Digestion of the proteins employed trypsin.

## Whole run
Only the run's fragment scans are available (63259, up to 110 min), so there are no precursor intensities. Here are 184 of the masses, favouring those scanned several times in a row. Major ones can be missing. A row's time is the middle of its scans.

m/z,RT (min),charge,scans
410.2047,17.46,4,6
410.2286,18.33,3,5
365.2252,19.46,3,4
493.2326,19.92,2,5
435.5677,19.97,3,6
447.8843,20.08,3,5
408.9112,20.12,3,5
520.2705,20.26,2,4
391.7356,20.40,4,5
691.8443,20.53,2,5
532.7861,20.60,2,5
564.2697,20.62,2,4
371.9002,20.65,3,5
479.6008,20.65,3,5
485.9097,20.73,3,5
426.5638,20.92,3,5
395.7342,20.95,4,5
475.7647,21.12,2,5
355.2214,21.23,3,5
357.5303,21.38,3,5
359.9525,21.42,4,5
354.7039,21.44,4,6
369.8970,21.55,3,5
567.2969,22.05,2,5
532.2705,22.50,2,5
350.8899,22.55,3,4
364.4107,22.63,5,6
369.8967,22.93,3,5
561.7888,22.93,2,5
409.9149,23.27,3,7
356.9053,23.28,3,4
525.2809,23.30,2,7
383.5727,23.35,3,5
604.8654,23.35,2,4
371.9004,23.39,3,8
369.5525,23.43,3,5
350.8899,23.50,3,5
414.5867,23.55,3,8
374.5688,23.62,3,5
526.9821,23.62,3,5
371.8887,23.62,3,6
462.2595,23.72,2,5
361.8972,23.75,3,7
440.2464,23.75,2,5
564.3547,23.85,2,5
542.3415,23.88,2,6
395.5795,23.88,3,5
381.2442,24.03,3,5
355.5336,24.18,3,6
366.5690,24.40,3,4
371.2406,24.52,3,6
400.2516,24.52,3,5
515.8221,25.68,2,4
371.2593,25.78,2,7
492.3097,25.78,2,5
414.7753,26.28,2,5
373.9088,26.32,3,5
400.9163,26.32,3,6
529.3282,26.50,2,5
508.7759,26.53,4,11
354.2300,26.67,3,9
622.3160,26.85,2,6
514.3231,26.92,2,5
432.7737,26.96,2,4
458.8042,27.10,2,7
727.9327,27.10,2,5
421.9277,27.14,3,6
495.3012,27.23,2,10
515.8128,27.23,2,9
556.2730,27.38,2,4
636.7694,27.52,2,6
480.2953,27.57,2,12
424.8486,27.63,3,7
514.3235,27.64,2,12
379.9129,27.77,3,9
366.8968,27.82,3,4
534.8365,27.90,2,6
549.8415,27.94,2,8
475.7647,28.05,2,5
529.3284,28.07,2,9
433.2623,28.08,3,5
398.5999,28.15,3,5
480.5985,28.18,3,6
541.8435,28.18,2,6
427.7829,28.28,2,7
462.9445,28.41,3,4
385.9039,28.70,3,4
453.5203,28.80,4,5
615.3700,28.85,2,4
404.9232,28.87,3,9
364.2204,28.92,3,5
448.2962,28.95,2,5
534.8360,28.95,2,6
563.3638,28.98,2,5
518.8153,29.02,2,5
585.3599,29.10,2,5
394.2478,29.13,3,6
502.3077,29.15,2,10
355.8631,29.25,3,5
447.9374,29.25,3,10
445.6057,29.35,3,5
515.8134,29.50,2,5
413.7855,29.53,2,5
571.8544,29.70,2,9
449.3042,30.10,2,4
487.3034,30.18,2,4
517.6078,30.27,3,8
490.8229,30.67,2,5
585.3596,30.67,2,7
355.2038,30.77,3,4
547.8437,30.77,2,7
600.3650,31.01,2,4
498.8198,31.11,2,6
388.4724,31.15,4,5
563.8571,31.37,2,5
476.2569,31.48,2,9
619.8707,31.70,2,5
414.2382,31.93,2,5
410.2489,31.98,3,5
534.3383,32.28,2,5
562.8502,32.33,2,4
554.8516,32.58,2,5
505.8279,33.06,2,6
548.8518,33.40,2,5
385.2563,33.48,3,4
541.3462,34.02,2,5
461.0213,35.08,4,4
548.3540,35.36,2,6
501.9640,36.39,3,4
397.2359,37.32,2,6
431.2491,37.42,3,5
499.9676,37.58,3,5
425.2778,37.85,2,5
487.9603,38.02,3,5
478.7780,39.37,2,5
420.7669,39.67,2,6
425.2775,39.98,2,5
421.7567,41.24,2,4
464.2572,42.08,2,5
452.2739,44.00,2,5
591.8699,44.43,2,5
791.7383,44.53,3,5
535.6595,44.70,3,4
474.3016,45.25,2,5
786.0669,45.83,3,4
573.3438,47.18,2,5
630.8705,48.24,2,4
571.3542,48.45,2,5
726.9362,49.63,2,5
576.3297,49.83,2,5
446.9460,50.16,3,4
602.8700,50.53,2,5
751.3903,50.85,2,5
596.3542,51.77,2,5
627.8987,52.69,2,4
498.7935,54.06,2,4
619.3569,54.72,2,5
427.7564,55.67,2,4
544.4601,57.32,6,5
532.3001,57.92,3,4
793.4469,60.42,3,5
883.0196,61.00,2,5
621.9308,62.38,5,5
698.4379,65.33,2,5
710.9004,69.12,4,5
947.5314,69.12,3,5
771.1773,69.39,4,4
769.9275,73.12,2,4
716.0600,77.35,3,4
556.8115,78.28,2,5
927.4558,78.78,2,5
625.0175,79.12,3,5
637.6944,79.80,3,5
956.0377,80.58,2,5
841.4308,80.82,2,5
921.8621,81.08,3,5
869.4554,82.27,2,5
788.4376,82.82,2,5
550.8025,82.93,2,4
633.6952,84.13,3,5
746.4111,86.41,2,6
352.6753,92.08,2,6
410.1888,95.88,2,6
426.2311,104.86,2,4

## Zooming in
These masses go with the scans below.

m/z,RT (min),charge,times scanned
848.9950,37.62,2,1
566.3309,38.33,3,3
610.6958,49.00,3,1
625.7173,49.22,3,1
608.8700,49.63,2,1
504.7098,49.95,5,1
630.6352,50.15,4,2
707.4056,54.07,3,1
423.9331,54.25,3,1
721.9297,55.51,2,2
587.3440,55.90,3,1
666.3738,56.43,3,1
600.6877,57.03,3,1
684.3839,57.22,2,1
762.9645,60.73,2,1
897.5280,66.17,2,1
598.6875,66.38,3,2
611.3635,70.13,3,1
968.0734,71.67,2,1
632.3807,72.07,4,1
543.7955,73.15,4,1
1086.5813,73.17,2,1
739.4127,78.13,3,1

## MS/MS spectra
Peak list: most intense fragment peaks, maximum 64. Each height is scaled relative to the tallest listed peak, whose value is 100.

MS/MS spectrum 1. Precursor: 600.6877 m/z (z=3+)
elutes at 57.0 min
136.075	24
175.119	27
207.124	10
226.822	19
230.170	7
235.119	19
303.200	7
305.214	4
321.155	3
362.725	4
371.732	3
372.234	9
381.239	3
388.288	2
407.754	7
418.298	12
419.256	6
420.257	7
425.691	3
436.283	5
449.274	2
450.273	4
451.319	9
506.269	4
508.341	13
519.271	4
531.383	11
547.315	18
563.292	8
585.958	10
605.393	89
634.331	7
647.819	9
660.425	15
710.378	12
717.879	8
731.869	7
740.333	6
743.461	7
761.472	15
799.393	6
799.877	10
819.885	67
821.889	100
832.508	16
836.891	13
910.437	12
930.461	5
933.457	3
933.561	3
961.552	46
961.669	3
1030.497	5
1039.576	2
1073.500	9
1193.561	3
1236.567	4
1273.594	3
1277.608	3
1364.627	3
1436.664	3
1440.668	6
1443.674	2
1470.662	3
Candidate: [TMTpro]-LLETAEPHPGK[TMTpro] 0.99
Peak assignments: 303.200 y3(2+) | 305.214 whole tag | 371.732 y4(2+) | 418.298 b1 | 420.257 y5(2+) | 451.319 y1 | 508.341 y2 | 531.383 b2 | 605.393 y3 | 660.425 b3 | 743.461 b4-H2O | 761.472 b4 | 832.508 b5 | 933.561 a6 | 961.552 b6 | 1039.576 y7

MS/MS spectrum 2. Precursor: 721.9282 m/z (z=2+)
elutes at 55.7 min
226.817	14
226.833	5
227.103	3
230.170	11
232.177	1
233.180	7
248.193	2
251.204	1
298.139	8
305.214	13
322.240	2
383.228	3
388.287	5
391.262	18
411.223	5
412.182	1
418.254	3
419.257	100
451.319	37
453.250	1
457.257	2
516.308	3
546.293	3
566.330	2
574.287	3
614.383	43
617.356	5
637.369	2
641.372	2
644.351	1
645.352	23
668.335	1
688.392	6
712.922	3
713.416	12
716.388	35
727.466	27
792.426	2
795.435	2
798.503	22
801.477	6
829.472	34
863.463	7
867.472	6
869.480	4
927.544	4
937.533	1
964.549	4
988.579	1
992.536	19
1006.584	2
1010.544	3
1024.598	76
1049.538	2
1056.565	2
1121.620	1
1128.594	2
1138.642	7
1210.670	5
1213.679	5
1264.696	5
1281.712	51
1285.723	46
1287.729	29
Candidate: [TMTpro]-NPEALYK[TMTpro] 0.99
Peak assignments: 227.103 internal-PE | 298.139 internal-PEA | 305.214 whole tag | 391.262 a1 | 411.223 internal-PEAL | 419.257 b1 | 451.319 y1 | 516.308 b2 | 574.287 internal-PEALY | 614.383 y2 | 617.356 a3 | 645.352 b3 | 688.392 a4 | 712.922 precursor-H2O(2+) | 713.416 precursor-NH3(2+) | 716.388 b4 | 727.466 y3 | 798.503 y4 | 801.477 a5 | 829.472 b5 | 927.544 y5 | 992.536 b6 | 1006.584 y6-H2O | 1024.598 y6

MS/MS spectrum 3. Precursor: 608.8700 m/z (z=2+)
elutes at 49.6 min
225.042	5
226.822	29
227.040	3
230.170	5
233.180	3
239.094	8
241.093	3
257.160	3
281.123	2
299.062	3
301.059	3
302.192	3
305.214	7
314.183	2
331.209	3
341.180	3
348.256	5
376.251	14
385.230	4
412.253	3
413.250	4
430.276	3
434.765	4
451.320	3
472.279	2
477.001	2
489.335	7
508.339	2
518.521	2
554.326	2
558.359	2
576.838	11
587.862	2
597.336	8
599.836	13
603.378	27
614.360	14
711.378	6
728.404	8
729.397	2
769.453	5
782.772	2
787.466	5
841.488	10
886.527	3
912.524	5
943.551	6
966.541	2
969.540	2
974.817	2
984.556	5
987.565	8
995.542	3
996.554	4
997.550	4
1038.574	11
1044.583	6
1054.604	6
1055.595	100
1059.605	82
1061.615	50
Candidate: [TMTpro]-ALNPSVGVR 0.99
Peak assignments: 257.160 y2-NH3 | 305.214 whole tag | 314.183 y3-NH3 | 331.209 y3 | 341.180 internal-PSVG | 348.256 a1 | 376.251 b1 | 413.250 y4-NH3 | 430.276 y4 | 489.335 b2 | 597.336 y6-NH3 | 603.378 b3 | 614.360 y6 | 711.378 y7-NH3 | 728.404 y7 | 769.453 b5-H2O | 787.466 b5 | 841.488 y8 | 886.527 b6 | 943.551 b7

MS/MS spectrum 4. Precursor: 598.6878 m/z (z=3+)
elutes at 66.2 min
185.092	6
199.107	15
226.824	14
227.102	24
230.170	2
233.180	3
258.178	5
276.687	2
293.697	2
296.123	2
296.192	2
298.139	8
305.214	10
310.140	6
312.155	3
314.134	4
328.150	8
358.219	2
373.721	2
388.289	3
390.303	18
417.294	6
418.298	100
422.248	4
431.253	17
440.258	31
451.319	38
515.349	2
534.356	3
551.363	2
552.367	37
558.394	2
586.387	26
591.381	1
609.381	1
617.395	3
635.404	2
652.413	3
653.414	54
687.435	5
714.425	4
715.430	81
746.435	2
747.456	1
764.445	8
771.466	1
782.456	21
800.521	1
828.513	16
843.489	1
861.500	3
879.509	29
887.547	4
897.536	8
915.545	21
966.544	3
Candidate: [TMTpro]-IPAELSPETTK[TMTpro] 0.99
Peak assignments: 185.092 internal-SP | 199.107 internal-PE-CO | 227.102 internal-PE | 276.687 y2(2+) | 296.123 internal-SPE-H2O | 298.139 internal-PAE | 305.214 whole tag | 310.140 internal-PET-H2O | 314.134 internal-SPE | 328.150 internal-PET | 390.303 a1 | 418.298 b1 | 431.253 y5-H2O(2+) | 440.258 y5(2+) | 451.319 y1 | 515.349 b2 | 534.356 y2-H2O | 552.367 y2 | 558.394 a3 | 586.387 b3 | 635.404 y3-H2O | 653.414 y3 | 687.435 a4 | 715.430 b4 | 764.445 y4-H2O | 782.456 y4 | 800.521 a5 | 828.513 b5 | 861.500 y5-H2O | 879.509 y5 | 887.547 a6 | 897.536 b6-H2O | 915.545 b6 | 966.544 y6

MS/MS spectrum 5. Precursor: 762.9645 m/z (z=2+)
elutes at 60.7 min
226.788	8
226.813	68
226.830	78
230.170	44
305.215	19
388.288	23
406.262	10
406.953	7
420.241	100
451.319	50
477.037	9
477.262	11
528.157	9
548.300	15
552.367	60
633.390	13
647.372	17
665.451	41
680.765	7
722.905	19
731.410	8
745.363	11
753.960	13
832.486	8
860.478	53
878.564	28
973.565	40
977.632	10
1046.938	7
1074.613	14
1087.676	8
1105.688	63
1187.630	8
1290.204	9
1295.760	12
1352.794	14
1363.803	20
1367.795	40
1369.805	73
Candidate: [TMTpro]-DQQLALTK[TMTpro] 0.98
Peak assignments: 305.215 whole tag | 420.241 b1 | 451.319 y1 | 548.300 b2 | 552.367 y2 | 665.451 y3 | 753.960 precursor-H2O(2+) | 832.486 a5 | 860.478 b5 | 973.565 b6 | 977.632 y6 | 1074.613 b7 | 1087.676 y7-H2O | 1105.688 y7

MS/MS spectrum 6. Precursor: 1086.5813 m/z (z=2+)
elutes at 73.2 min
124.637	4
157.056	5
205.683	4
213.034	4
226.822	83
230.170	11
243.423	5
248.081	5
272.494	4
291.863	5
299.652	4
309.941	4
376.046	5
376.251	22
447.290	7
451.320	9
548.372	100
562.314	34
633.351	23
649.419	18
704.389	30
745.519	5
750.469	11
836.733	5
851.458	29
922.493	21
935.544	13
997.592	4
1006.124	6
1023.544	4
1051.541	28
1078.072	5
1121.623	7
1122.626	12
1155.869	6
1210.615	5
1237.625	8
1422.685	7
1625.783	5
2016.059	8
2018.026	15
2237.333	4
Candidate: [TMTpro]-AADAAFAEWGQTTPK[TMTpro] 0.99
Peak assignments: 376.251 b1 | 447.290 b2 | 451.320 y1 | 548.372 y2 | 562.314 b3 | 633.351 b4 | 649.419 y3 | 704.389 b5 | 750.469 y4 | 851.458 b6 | 922.493 b7 | 935.544 y6 | 1023.544 a8 | 1051.541 b8 | 1078.072 precursor-NH3(2+) | 1121.623 y7 | 1237.625 b9 | 1422.685 b11

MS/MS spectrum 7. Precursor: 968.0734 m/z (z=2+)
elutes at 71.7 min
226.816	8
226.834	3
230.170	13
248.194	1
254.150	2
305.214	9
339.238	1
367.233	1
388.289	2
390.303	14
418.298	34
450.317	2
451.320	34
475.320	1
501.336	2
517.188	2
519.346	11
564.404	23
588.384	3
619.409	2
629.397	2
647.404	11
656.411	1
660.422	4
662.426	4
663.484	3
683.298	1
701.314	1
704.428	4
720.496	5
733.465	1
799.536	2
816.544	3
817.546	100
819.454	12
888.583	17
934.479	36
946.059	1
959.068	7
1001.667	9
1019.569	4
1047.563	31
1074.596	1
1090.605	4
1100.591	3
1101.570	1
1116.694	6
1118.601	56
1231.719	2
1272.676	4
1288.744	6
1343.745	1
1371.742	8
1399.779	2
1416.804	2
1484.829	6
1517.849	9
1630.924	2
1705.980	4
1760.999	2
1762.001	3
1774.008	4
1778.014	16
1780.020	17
Candidate: [TMTpro]-ITQGDDLAPGVLK[TMTpro] 0.99
Peak assignments: 254.150 internal-PGV | 305.214 whole tag | 367.233 internal-PGVL | 390.303 a1 | 418.298 b1 | 451.320 y1 | 501.336 y7(2+) | 519.346 b2 | 564.404 y2 | 619.409 a3 | 629.397 b3-H2O | 647.404 b3 | 704.428 b4 | 720.496 y4 | 817.546 y5 | 819.454 b5 | 888.583 y6 | 934.479 b6 | 959.068 precursor-H2O(2+) | 1001.667 y7 | 1019.569 a7 | 1047.563 b7 | 1090.605 a8 | 1100.591 b8-H2O | 1101.570 b8-NH3 | 1116.694 y8 | 1118.601 b8 | 1231.719 y9 | 1272.676 b10 | 1288.744 y10 | 1343.745 a11 | 1371.742 b11 | 1399.779 y11-NH3 | 1416.804 y11 | 1484.829 b12 | 1517.849 y12

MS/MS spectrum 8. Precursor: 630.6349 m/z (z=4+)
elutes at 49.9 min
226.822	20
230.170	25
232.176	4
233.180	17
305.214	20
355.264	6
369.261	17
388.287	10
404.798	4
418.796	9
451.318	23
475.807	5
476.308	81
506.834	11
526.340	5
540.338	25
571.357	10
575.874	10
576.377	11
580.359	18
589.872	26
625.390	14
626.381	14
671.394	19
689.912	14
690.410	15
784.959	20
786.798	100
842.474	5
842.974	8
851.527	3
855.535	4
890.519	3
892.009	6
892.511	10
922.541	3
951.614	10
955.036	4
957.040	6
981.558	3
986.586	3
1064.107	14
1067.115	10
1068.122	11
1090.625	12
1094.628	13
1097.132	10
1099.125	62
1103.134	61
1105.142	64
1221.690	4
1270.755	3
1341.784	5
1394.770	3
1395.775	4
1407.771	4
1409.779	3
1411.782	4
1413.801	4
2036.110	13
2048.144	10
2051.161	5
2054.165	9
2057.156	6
Candidate: [TMTpro]-K[TMTpro]VDQVAEEK[TMTpro]EK[TMTpro] 0.99
Peak assignments: 305.214 whole tag | 369.261 b1(2+) | 418.796 b2(2+) | 451.318 y1 | 476.308 b3(2+) | 506.834 y3(2+) | 540.338 b4(2+) | 571.357 y4(2+) | 580.359 y2 | 589.872 b5(2+) | 625.390 b6(2+) | 626.381 precursor-NH3(4+) | 671.394 y6(2+) | 689.912 b7(2+) | 690.410 b10(3+) | 784.959 y8(2+) | 842.474 y9(2+) | 842.974 y9(2+) M+1 | 892.009 y10(2+) | 892.511 y10(2+) M+1 | 951.614 b3 | 1270.755 y5 | 1341.784 y6

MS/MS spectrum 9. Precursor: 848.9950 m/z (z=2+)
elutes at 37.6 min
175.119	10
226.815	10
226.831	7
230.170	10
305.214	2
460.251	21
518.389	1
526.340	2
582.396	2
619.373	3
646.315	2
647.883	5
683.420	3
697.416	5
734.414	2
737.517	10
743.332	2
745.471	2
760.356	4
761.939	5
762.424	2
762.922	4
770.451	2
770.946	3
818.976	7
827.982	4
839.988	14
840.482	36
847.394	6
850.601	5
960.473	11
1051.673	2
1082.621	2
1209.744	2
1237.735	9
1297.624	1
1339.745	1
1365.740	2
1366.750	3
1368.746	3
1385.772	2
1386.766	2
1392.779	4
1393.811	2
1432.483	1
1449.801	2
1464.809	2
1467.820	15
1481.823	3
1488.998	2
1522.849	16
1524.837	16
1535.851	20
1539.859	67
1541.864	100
Candidate: [TMTpro]-K[TMTpro]ISNGEGVER 0.99
Peak assignments: 175.119 y1 | 305.214 whole tag | 460.251 y4 | 619.373 b6(2+) | 646.315 y6 | 647.883 b7(2+) | 697.416 b8(2+) | 737.517 b1 | 743.332 y7-NH3 | 760.356 y7 | 761.939 b9(2+) | 839.988 precursor-H2O(2+) | 840.482 precursor-NH3(2+) | 847.394 y8 | 850.601 b2 | 960.473 y9 | 1051.673 b4 | 1209.744 a6 | 1237.735 b6

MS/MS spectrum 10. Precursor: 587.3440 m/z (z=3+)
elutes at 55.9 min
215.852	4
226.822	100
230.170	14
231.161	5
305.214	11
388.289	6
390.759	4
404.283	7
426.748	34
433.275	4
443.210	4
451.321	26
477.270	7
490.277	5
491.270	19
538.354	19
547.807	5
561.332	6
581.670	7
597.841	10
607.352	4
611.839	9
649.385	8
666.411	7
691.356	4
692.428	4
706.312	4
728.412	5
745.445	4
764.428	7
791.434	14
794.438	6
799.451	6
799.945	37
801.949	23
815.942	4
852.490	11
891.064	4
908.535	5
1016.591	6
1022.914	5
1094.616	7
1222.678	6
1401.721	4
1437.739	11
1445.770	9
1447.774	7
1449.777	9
Candidate: [TMTpro]-RYIDELQSK[TMTpro] 0.99
Peak assignments: 231.161 b1(2+) | 305.214 whole tag | 426.748 b4(2+) | 451.321 y1 | 491.270 b5(2+) | 538.354 y2 | 547.807 b6(2+) | 581.670 precursor-NH3(3+) | 607.352 b2-NH3 | 611.839 b7(2+) | 649.385 y3-NH3 | 666.411 y3 | 852.490 b4 | 908.535 y5 | 1094.616 b6 | 1222.678 b7

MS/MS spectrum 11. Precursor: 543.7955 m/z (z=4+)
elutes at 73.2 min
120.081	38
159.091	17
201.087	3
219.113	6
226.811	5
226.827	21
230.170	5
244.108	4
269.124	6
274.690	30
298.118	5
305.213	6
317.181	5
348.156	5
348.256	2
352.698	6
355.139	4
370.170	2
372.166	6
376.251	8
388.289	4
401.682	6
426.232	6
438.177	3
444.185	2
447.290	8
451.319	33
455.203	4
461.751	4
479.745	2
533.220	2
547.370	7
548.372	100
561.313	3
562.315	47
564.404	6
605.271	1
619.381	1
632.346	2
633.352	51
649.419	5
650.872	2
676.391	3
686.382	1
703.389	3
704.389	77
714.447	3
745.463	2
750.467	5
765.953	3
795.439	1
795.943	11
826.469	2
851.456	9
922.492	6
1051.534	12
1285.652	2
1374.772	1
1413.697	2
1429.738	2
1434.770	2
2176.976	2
The same neutral mass as scan 6, at another charge and at about the same time. The peaks in common include scan 6's b5, b6, b7, b8, y1, y2, y3 and y4.
Candidate: [TMTpro]-AADAAFAEWGQTTPK[TMTpro] 0.99
Peak assignments: 120.081 immonium F | 159.091 immonium W | 201.087 internal-AE | 219.113 internal-AF | 244.108 internal-WG | 274.690 y2(2+) | 305.213 whole tag | 348.156 internal-FAE | 348.256 a1 | 372.166 internal-WGQ | 376.251 b1 | 444.185 internal-AEWG | 447.290 b2 | 451.319 y1 | 548.372 y2 | 561.313 y7(2+) | 562.315 b3 | 633.352 b4 | 649.419 y3 | 676.391 a5 | 686.382 b5-H2O | 704.389 b5 | 750.467 y4 | 851.456 b6 | 922.492 b7 | 1051.534 b8

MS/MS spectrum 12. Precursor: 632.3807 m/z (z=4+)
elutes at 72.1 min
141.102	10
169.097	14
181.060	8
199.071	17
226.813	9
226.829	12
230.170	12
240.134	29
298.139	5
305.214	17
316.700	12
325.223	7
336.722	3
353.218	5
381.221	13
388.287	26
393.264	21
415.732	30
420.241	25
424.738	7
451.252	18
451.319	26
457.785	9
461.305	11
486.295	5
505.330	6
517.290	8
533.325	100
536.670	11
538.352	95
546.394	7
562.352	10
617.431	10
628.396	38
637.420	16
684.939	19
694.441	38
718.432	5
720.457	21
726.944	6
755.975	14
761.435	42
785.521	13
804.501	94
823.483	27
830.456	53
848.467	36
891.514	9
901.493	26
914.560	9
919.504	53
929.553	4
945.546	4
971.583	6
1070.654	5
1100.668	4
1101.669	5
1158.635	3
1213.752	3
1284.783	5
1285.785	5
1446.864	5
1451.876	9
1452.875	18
Candidate: [TMTpro]-DLVESAPAALK[TMTpro]EGVSK[TMTpro] 0.99
Peak assignments: 141.102 internal-AP-CO | 169.097 internal-AP | 240.134 internal-APA | 305.214 whole tag | 353.218 internal-PAAL | 420.241 b1 | 451.319 y1 | 505.330 a2 | 533.325 b2 | 536.670 y10(3+) | 538.352 y2 | 546.394 internal-LK[TMTpro] | 562.352 internal-K[TMTpro]E | 617.431 internal-ALK[TMTpro] | 628.396 y6(2+) | 637.420 y3 | 684.939 y7(2+) | 694.441 y4 | 720.457 y8(2+) | 755.975 y9(2+) | 761.435 b4 | 785.521 internal-PAALK[TMTpro] | 804.501 y10(2+) | 823.483 y5 | 830.456 b5-H2O | 848.467 b5 | 891.514 a6 | 901.493 b6-H2O | 914.560 internal-PAALK[TMTpro]E | 919.504 b6 | 945.546 b13(2+) | 1158.635 b9

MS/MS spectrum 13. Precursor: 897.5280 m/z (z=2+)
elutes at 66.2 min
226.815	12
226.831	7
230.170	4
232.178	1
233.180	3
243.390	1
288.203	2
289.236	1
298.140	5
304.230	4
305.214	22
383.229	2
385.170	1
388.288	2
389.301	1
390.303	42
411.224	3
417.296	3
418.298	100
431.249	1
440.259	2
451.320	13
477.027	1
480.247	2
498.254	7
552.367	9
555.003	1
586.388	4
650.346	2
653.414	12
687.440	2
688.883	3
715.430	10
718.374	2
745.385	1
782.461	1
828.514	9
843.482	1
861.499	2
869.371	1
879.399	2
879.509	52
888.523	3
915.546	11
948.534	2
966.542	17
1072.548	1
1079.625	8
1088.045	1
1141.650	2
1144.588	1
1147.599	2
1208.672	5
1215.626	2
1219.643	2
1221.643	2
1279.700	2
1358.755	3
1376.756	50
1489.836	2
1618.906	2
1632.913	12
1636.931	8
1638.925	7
Same neutral mass as scan 4, at another charge and at about the same time. Shared peaks include that scan's b6, y1, y2, y3, y4, y5, y5(2+) and y6.
Candidate: [TMTpro]-IPAELSPETTK[TMTpro] 0.99
Peak assignments: 298.140 internal-PAE | 305.214 whole tag | 390.303 a1 | 411.224 internal-PAEL | 418.298 b1 | 431.249 y5-H2O(2+) | 440.259 y5(2+) | 451.320 y1 | 498.254 internal-PAELS | 552.367 y2 | 586.388 b3 | 653.414 y3 | 687.440 a4 | 688.883 y10(2+) | 715.430 b4 | 782.461 y4 | 828.514 b5 | 861.499 y5-H2O | 879.509 y5 | 888.523 precursor-H2O(2+) | 915.546 b6 | 948.534 y6-H2O | 966.542 y6 | 1079.625 y7 | 1141.650 b8 | 1208.672 y8 | 1279.700 y9 | 1358.755 y10-H2O | 1376.756 y10

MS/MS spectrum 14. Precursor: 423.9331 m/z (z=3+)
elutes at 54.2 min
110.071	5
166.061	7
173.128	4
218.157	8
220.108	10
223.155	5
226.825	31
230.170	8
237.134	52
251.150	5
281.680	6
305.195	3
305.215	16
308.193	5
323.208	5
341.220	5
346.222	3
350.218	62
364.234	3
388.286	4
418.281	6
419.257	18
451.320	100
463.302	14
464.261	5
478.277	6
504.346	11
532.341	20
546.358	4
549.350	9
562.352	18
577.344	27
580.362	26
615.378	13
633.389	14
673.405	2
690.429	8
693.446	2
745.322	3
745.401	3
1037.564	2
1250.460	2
Candidate: VHIINLEK[TMTpro] 0.99
Peak assignments: 110.071 immonium H | 223.155 internal-HI-CO | 237.134 b2 | 251.150 internal-HI | 281.680 y2-H2O(2+) | 305.215 whole tag | 341.220 internal-IIN | 350.218 b3 | 364.234 internal-HII | 451.320 y1 | 463.302 b4 | 478.277 internal-HIIN | 549.350 a5 | 562.352 y2-H2O | 577.344 b5 | 580.362 y2 | 673.405 b6-NH3 | 690.429 b6 | 693.446 y3

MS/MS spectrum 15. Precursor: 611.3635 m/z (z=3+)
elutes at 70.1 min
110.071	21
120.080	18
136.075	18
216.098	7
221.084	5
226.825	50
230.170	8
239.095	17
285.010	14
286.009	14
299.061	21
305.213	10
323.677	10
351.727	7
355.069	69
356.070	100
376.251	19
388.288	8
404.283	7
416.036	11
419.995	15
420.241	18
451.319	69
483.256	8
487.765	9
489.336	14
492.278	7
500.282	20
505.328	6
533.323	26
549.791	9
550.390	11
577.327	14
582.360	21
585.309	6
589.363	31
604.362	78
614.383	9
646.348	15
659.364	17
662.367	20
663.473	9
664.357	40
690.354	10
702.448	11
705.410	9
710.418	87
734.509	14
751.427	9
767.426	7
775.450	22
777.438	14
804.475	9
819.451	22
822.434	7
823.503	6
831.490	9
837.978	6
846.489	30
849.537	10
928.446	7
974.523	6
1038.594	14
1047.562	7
Candidate: [TMTpro]-LDELAHN[Deamidated]ALVK[TMTpro] 0.98
Peak assignments: 110.071 immonium H | 305.213 whole tag | 451.319 y1 | 492.278 b6(2+) | 505.328 a2 | 533.323 b2 | 549.791 b7(2+) | 550.390 y2 | 585.309 b8(2+) | 662.367 b3 | 663.473 y3 | 734.509 y4 | 775.450 b4 | 846.489 b5 | 849.537 y5

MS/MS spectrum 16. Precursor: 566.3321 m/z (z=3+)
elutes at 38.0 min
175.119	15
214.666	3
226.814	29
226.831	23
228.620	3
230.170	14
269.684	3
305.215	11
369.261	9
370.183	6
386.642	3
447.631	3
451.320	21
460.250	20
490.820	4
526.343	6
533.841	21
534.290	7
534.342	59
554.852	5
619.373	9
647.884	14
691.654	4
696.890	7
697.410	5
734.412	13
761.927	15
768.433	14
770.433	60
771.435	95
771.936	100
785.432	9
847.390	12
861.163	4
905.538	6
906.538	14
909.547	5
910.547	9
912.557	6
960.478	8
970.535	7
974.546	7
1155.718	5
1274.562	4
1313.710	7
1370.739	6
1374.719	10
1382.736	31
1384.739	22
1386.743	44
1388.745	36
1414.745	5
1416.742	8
Same neutral mass as scan 9, at another charge and at about the same time. Shared peaks include that scan's b6(2+), b7(2+), b8(2+), b9(2+), y1, y4, y8 and y9.
Candidate: [TMTpro]-K[TMTpro]ISNGEGVER 0.90
Peak assignments: 175.119 y1 | 305.215 whole tag | 369.261 b1(2+) | 460.250 y4 | 526.343 b4(2+) | 554.852 b5(2+) | 619.373 b6(2+) | 647.884 b7(2+) | 697.410 b8(2+) | 761.927 b9(2+) | 847.390 y8 | 960.478 y9

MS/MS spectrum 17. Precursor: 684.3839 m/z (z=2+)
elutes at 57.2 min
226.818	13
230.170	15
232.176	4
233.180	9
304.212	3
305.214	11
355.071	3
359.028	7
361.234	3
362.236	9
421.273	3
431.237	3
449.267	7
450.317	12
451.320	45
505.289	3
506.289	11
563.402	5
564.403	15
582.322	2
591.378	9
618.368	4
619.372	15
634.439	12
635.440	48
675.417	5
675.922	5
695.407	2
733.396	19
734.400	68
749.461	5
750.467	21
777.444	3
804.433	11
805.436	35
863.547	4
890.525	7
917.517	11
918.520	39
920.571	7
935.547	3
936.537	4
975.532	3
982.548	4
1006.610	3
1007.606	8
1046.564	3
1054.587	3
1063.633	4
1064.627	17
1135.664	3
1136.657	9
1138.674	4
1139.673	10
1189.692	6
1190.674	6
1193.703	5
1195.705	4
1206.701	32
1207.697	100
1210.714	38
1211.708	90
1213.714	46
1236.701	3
Candidate: no peptide assigned
Some peaks fit a peptide that may have been co-isolated: [TMTpro]-GSGIDALK[TMTpro] (2+, m/z 684.92): 449.267 b2 | 451.320 y1 | 506.289 b3 | 564.403 y2 | 619.372 b4 | 635.440 y3 | 734.400 b5 | 750.467 y4 | 805.436 b6 | 863.547 y5 | 918.520 b7 | 920.571 y6 | 1007.606 y7

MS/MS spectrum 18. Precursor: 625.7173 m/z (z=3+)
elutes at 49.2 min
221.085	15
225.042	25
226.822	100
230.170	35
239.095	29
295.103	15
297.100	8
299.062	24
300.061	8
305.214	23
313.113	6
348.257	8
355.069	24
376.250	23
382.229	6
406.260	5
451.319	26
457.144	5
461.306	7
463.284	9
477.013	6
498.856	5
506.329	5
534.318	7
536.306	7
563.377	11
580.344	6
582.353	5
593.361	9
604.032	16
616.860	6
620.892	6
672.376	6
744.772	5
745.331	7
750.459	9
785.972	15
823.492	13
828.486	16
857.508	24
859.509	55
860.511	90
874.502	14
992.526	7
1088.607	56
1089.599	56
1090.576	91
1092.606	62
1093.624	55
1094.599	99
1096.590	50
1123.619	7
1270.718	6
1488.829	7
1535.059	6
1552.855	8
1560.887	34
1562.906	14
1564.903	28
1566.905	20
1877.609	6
Candidate: [TMTpro]-ASATDQ[Deamidated]LK[TMTpro]K[TMTpro] 0.90
Peak assignments: 305.214 whole tag | 348.257 a1 | 376.250 b1 | 451.319 y1 | 463.284 b2 | 498.856 y3(2+) | 506.329 a3 | 534.318 b3 | 563.377 y4(2+) | 620.892 y5(2+) | 750.459 y8(2+) | 992.526 b7

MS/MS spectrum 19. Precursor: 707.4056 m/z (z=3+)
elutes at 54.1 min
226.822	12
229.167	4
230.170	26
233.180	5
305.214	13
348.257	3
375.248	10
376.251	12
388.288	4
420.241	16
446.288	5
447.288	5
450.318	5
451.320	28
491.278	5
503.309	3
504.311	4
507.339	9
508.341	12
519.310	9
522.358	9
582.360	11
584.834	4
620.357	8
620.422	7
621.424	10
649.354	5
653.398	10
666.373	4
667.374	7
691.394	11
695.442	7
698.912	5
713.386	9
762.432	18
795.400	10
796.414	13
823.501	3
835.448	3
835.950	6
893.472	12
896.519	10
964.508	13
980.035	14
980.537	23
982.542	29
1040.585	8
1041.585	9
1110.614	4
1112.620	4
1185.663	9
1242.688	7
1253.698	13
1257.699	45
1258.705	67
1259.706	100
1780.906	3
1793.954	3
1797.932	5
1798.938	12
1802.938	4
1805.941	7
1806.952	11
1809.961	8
Candidate: [TMTpro]-GEMK[TMTpro]NEQLMK[TMTpro] 0.90
Peak assignments: 305.214 whole tag | 451.320 y1 | 491.278 b2 | 582.360 y2 | 584.834 b5(2+) | 649.354 b6(2+) | 695.442 y3 | 713.386 b7(2+) | 823.501 y4 | 835.448 b9(2+) | 835.950 b9(2+) M+1

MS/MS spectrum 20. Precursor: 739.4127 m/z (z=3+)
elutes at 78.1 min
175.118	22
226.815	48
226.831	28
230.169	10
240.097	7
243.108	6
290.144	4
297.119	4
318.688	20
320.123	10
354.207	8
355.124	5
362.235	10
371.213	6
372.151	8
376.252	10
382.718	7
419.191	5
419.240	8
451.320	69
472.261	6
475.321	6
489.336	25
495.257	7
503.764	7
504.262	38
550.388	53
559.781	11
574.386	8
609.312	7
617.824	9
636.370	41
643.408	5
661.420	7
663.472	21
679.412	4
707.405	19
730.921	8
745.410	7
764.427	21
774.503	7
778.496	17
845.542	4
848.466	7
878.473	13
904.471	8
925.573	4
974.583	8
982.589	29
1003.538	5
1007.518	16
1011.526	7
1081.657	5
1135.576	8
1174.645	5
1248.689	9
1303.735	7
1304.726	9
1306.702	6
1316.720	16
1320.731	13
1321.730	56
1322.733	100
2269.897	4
Candidate: [TMTpro]-ALM[Oxidation]AGNEQVGFDLVK[TMTpro] 0.99
Peak assignments: 243.108 internal-AGN | 320.123 internal-GFD | 372.151 internal-NEQ | 376.252 b1 | 419.191 internal-VGFD | 451.320 y1 | 489.336 b2 | 550.388 y2 | 636.370 b3 | 643.408 b4-CH4SO | 663.472 y3 | 679.412 a4 | 707.405 b4 | 764.427 b5 | 778.496 y4 | 878.473 b6 | 925.573 y5 | 982.589 y6 | 1007.518 b7 | 1081.657 y7 | 1135.576 b8 | 1321.730 y9-NH3
Looks chimeric with: [TMTpro]-GIVSIAELTDR (2+, m/z 739.43): 175.118 y1 | 290.144 y2 | 475.321 b2 | 574.386 b3 | 661.420 b4 | 774.503 b5 | 845.542 b6 | 904.471 y8 | 974.583 b7 | 1003.538 y9 | 1303.735 b10

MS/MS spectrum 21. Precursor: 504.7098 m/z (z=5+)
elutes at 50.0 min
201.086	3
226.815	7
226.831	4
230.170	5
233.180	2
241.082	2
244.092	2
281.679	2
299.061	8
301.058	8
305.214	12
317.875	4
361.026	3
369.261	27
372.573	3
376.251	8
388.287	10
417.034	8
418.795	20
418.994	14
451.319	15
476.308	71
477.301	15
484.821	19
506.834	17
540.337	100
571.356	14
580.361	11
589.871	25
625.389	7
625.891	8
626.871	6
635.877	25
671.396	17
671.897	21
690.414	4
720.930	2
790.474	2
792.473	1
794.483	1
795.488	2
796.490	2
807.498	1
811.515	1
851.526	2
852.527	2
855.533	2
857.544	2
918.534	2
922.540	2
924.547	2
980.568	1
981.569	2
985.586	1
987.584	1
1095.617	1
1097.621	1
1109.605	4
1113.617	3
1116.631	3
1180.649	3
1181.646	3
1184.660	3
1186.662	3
The same neutral mass as scan 8, at another charge and at about the same time. Recurring here: scan 8's b4(2+), b5(2+), b6(2+), y1, y2, y3(2+), y4(2+) and y6(2+).
Candidate: [TMTpro]-K[TMTpro]VDQVAEEK[TMTpro]EK[TMTpro] 0.99
Peak assignments: 201.086 internal-AE | 244.092 internal-DQ | 281.679 y2-H2O(2+) | 305.214 whole tag | 369.261 b1(2+) | 418.795 b2(2+) | 451.319 y1 | 476.308 b3(2+) | 506.834 y3(2+) | 540.337 b4(2+) | 571.356 y4(2+) | 580.361 y2 | 589.871 b5(2+) | 625.389 b6(2+) | 625.891 b6(2+) M+1 | 626.871 y5-H2O(2+) | 635.877 y5(2+) | 671.396 y6(2+) | 671.897 y6(2+) M+1 | 720.930 y7(2+)

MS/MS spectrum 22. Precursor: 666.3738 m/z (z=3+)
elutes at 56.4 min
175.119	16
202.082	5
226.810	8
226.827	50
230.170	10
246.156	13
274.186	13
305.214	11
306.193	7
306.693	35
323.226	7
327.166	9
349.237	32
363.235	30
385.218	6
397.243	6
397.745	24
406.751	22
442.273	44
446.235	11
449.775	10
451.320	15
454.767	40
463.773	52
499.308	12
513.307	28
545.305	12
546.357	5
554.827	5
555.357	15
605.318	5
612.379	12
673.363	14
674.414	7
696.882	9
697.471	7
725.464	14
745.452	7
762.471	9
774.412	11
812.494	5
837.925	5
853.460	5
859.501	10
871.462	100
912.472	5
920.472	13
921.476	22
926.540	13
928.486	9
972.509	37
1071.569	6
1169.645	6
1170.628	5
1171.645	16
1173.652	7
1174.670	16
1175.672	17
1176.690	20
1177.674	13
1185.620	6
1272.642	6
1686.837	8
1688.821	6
Candidate: [TMTpro]-HIGLSNVTPTQVAEAR 0.99
Peak assignments: 175.119 y1 | 202.082 internal-SN | 246.156 y2 | 305.214 whole tag | 306.693 b3(2+) | 327.166 internal-PTQ | 363.235 b4(2+) | 397.745 b5-H2O(2+) | 406.751 b5(2+) | 442.273 b1 | 446.235 y4 | 454.767 b6-H2O(2+) | 463.773 b6(2+) | 513.307 b7(2+) | 545.305 y5 | 554.827 b8-H2O(2+) | 555.357 b2 | 612.379 b3 | 673.363 y6 | 697.471 a4 | 725.464 b4 | 774.412 y7 | 812.494 b5 | 853.460 y8-H2O | 871.462 y8 | 926.540 b6 | 972.509 y9 | 1071.569 y10 | 1185.620 y11

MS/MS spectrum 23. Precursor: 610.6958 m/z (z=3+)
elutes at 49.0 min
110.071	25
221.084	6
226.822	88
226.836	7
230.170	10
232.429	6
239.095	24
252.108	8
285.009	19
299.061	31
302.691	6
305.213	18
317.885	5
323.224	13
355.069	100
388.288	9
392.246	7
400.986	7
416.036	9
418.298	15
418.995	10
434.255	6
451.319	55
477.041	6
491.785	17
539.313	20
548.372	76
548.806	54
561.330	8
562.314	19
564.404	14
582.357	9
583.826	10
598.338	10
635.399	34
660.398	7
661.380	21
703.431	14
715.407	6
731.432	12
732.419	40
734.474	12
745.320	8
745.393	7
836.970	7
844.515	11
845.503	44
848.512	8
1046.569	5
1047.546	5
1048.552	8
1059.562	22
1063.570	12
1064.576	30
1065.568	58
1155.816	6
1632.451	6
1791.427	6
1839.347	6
Candidate: [TMTpro]-QEVAIHNVSPK[TMTpro] 0.99
Peak assignments: 110.071 immonium H | 305.213 whole tag | 451.319 y1 | 491.785 b6(2+) | 548.372 y2 | 548.806 b7(2+) | 562.314 b2 | 598.338 b8(2+) | 635.399 y3 | 661.380 b3 | 732.419 b4 | 734.474 y4 | 845.503 b5 | 848.512 y5

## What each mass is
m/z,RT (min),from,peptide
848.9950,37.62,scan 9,[TMTpro]-K[TMTpro]ISNGEGVER
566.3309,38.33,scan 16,[TMTpro]-K[TMTpro]ISNGEGVER
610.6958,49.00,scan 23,[TMTpro]-QEVAIHNVSPK[TMTpro]
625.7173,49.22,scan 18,[TMTpro]-ASATDQ[Deamidated]LK[TMTpro]K[TMTpro]
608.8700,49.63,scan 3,[TMTpro]-ALNPSVGVR
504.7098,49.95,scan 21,[TMTpro]-K[TMTpro]VDQVAEEK[TMTpro]EK[TMTpro]
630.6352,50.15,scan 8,[TMTpro]-K[TMTpro]VDQVAEEK[TMTpro]EK[TMTpro]
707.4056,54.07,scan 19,[TMTpro]-GEMK[TMTpro]NEQLMK[TMTpro]
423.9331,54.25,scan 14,VHIINLEK[TMTpro]
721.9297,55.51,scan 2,[TMTpro]-NPEALYK[TMTpro]
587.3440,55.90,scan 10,[TMTpro]-RYIDELQSK[TMTpro]
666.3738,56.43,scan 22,[TMTpro]-HIGLSNVTPTQVAEAR
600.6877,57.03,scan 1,[TMTpro]-LLETAEPHPGK[TMTpro]
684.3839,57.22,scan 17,unlabelled
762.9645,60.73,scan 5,[TMTpro]-DQQLALTK[TMTpro]
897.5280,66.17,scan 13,[TMTpro]-IPAELSPETTK[TMTpro]
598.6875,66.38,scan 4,[TMTpro]-IPAELSPETTK[TMTpro]
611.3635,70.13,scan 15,[TMTpro]-LDELAHN[Deamidated]ALVK[TMTpro]
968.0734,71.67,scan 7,[TMTpro]-ITQGDDLAPGVLK[TMTpro]
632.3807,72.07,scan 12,[TMTpro]-DLVESAPAALK[TMTpro]EGVSK[TMTpro]
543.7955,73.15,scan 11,[TMTpro]-AADAAFAEWGQTTPK[TMTpro]
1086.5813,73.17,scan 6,[TMTpro]-AADAAFAEWGQTTPK[TMTpro]
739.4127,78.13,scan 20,[TMTpro]-ALM[Oxidation]AGNEQVGFDLVK[TMTpro]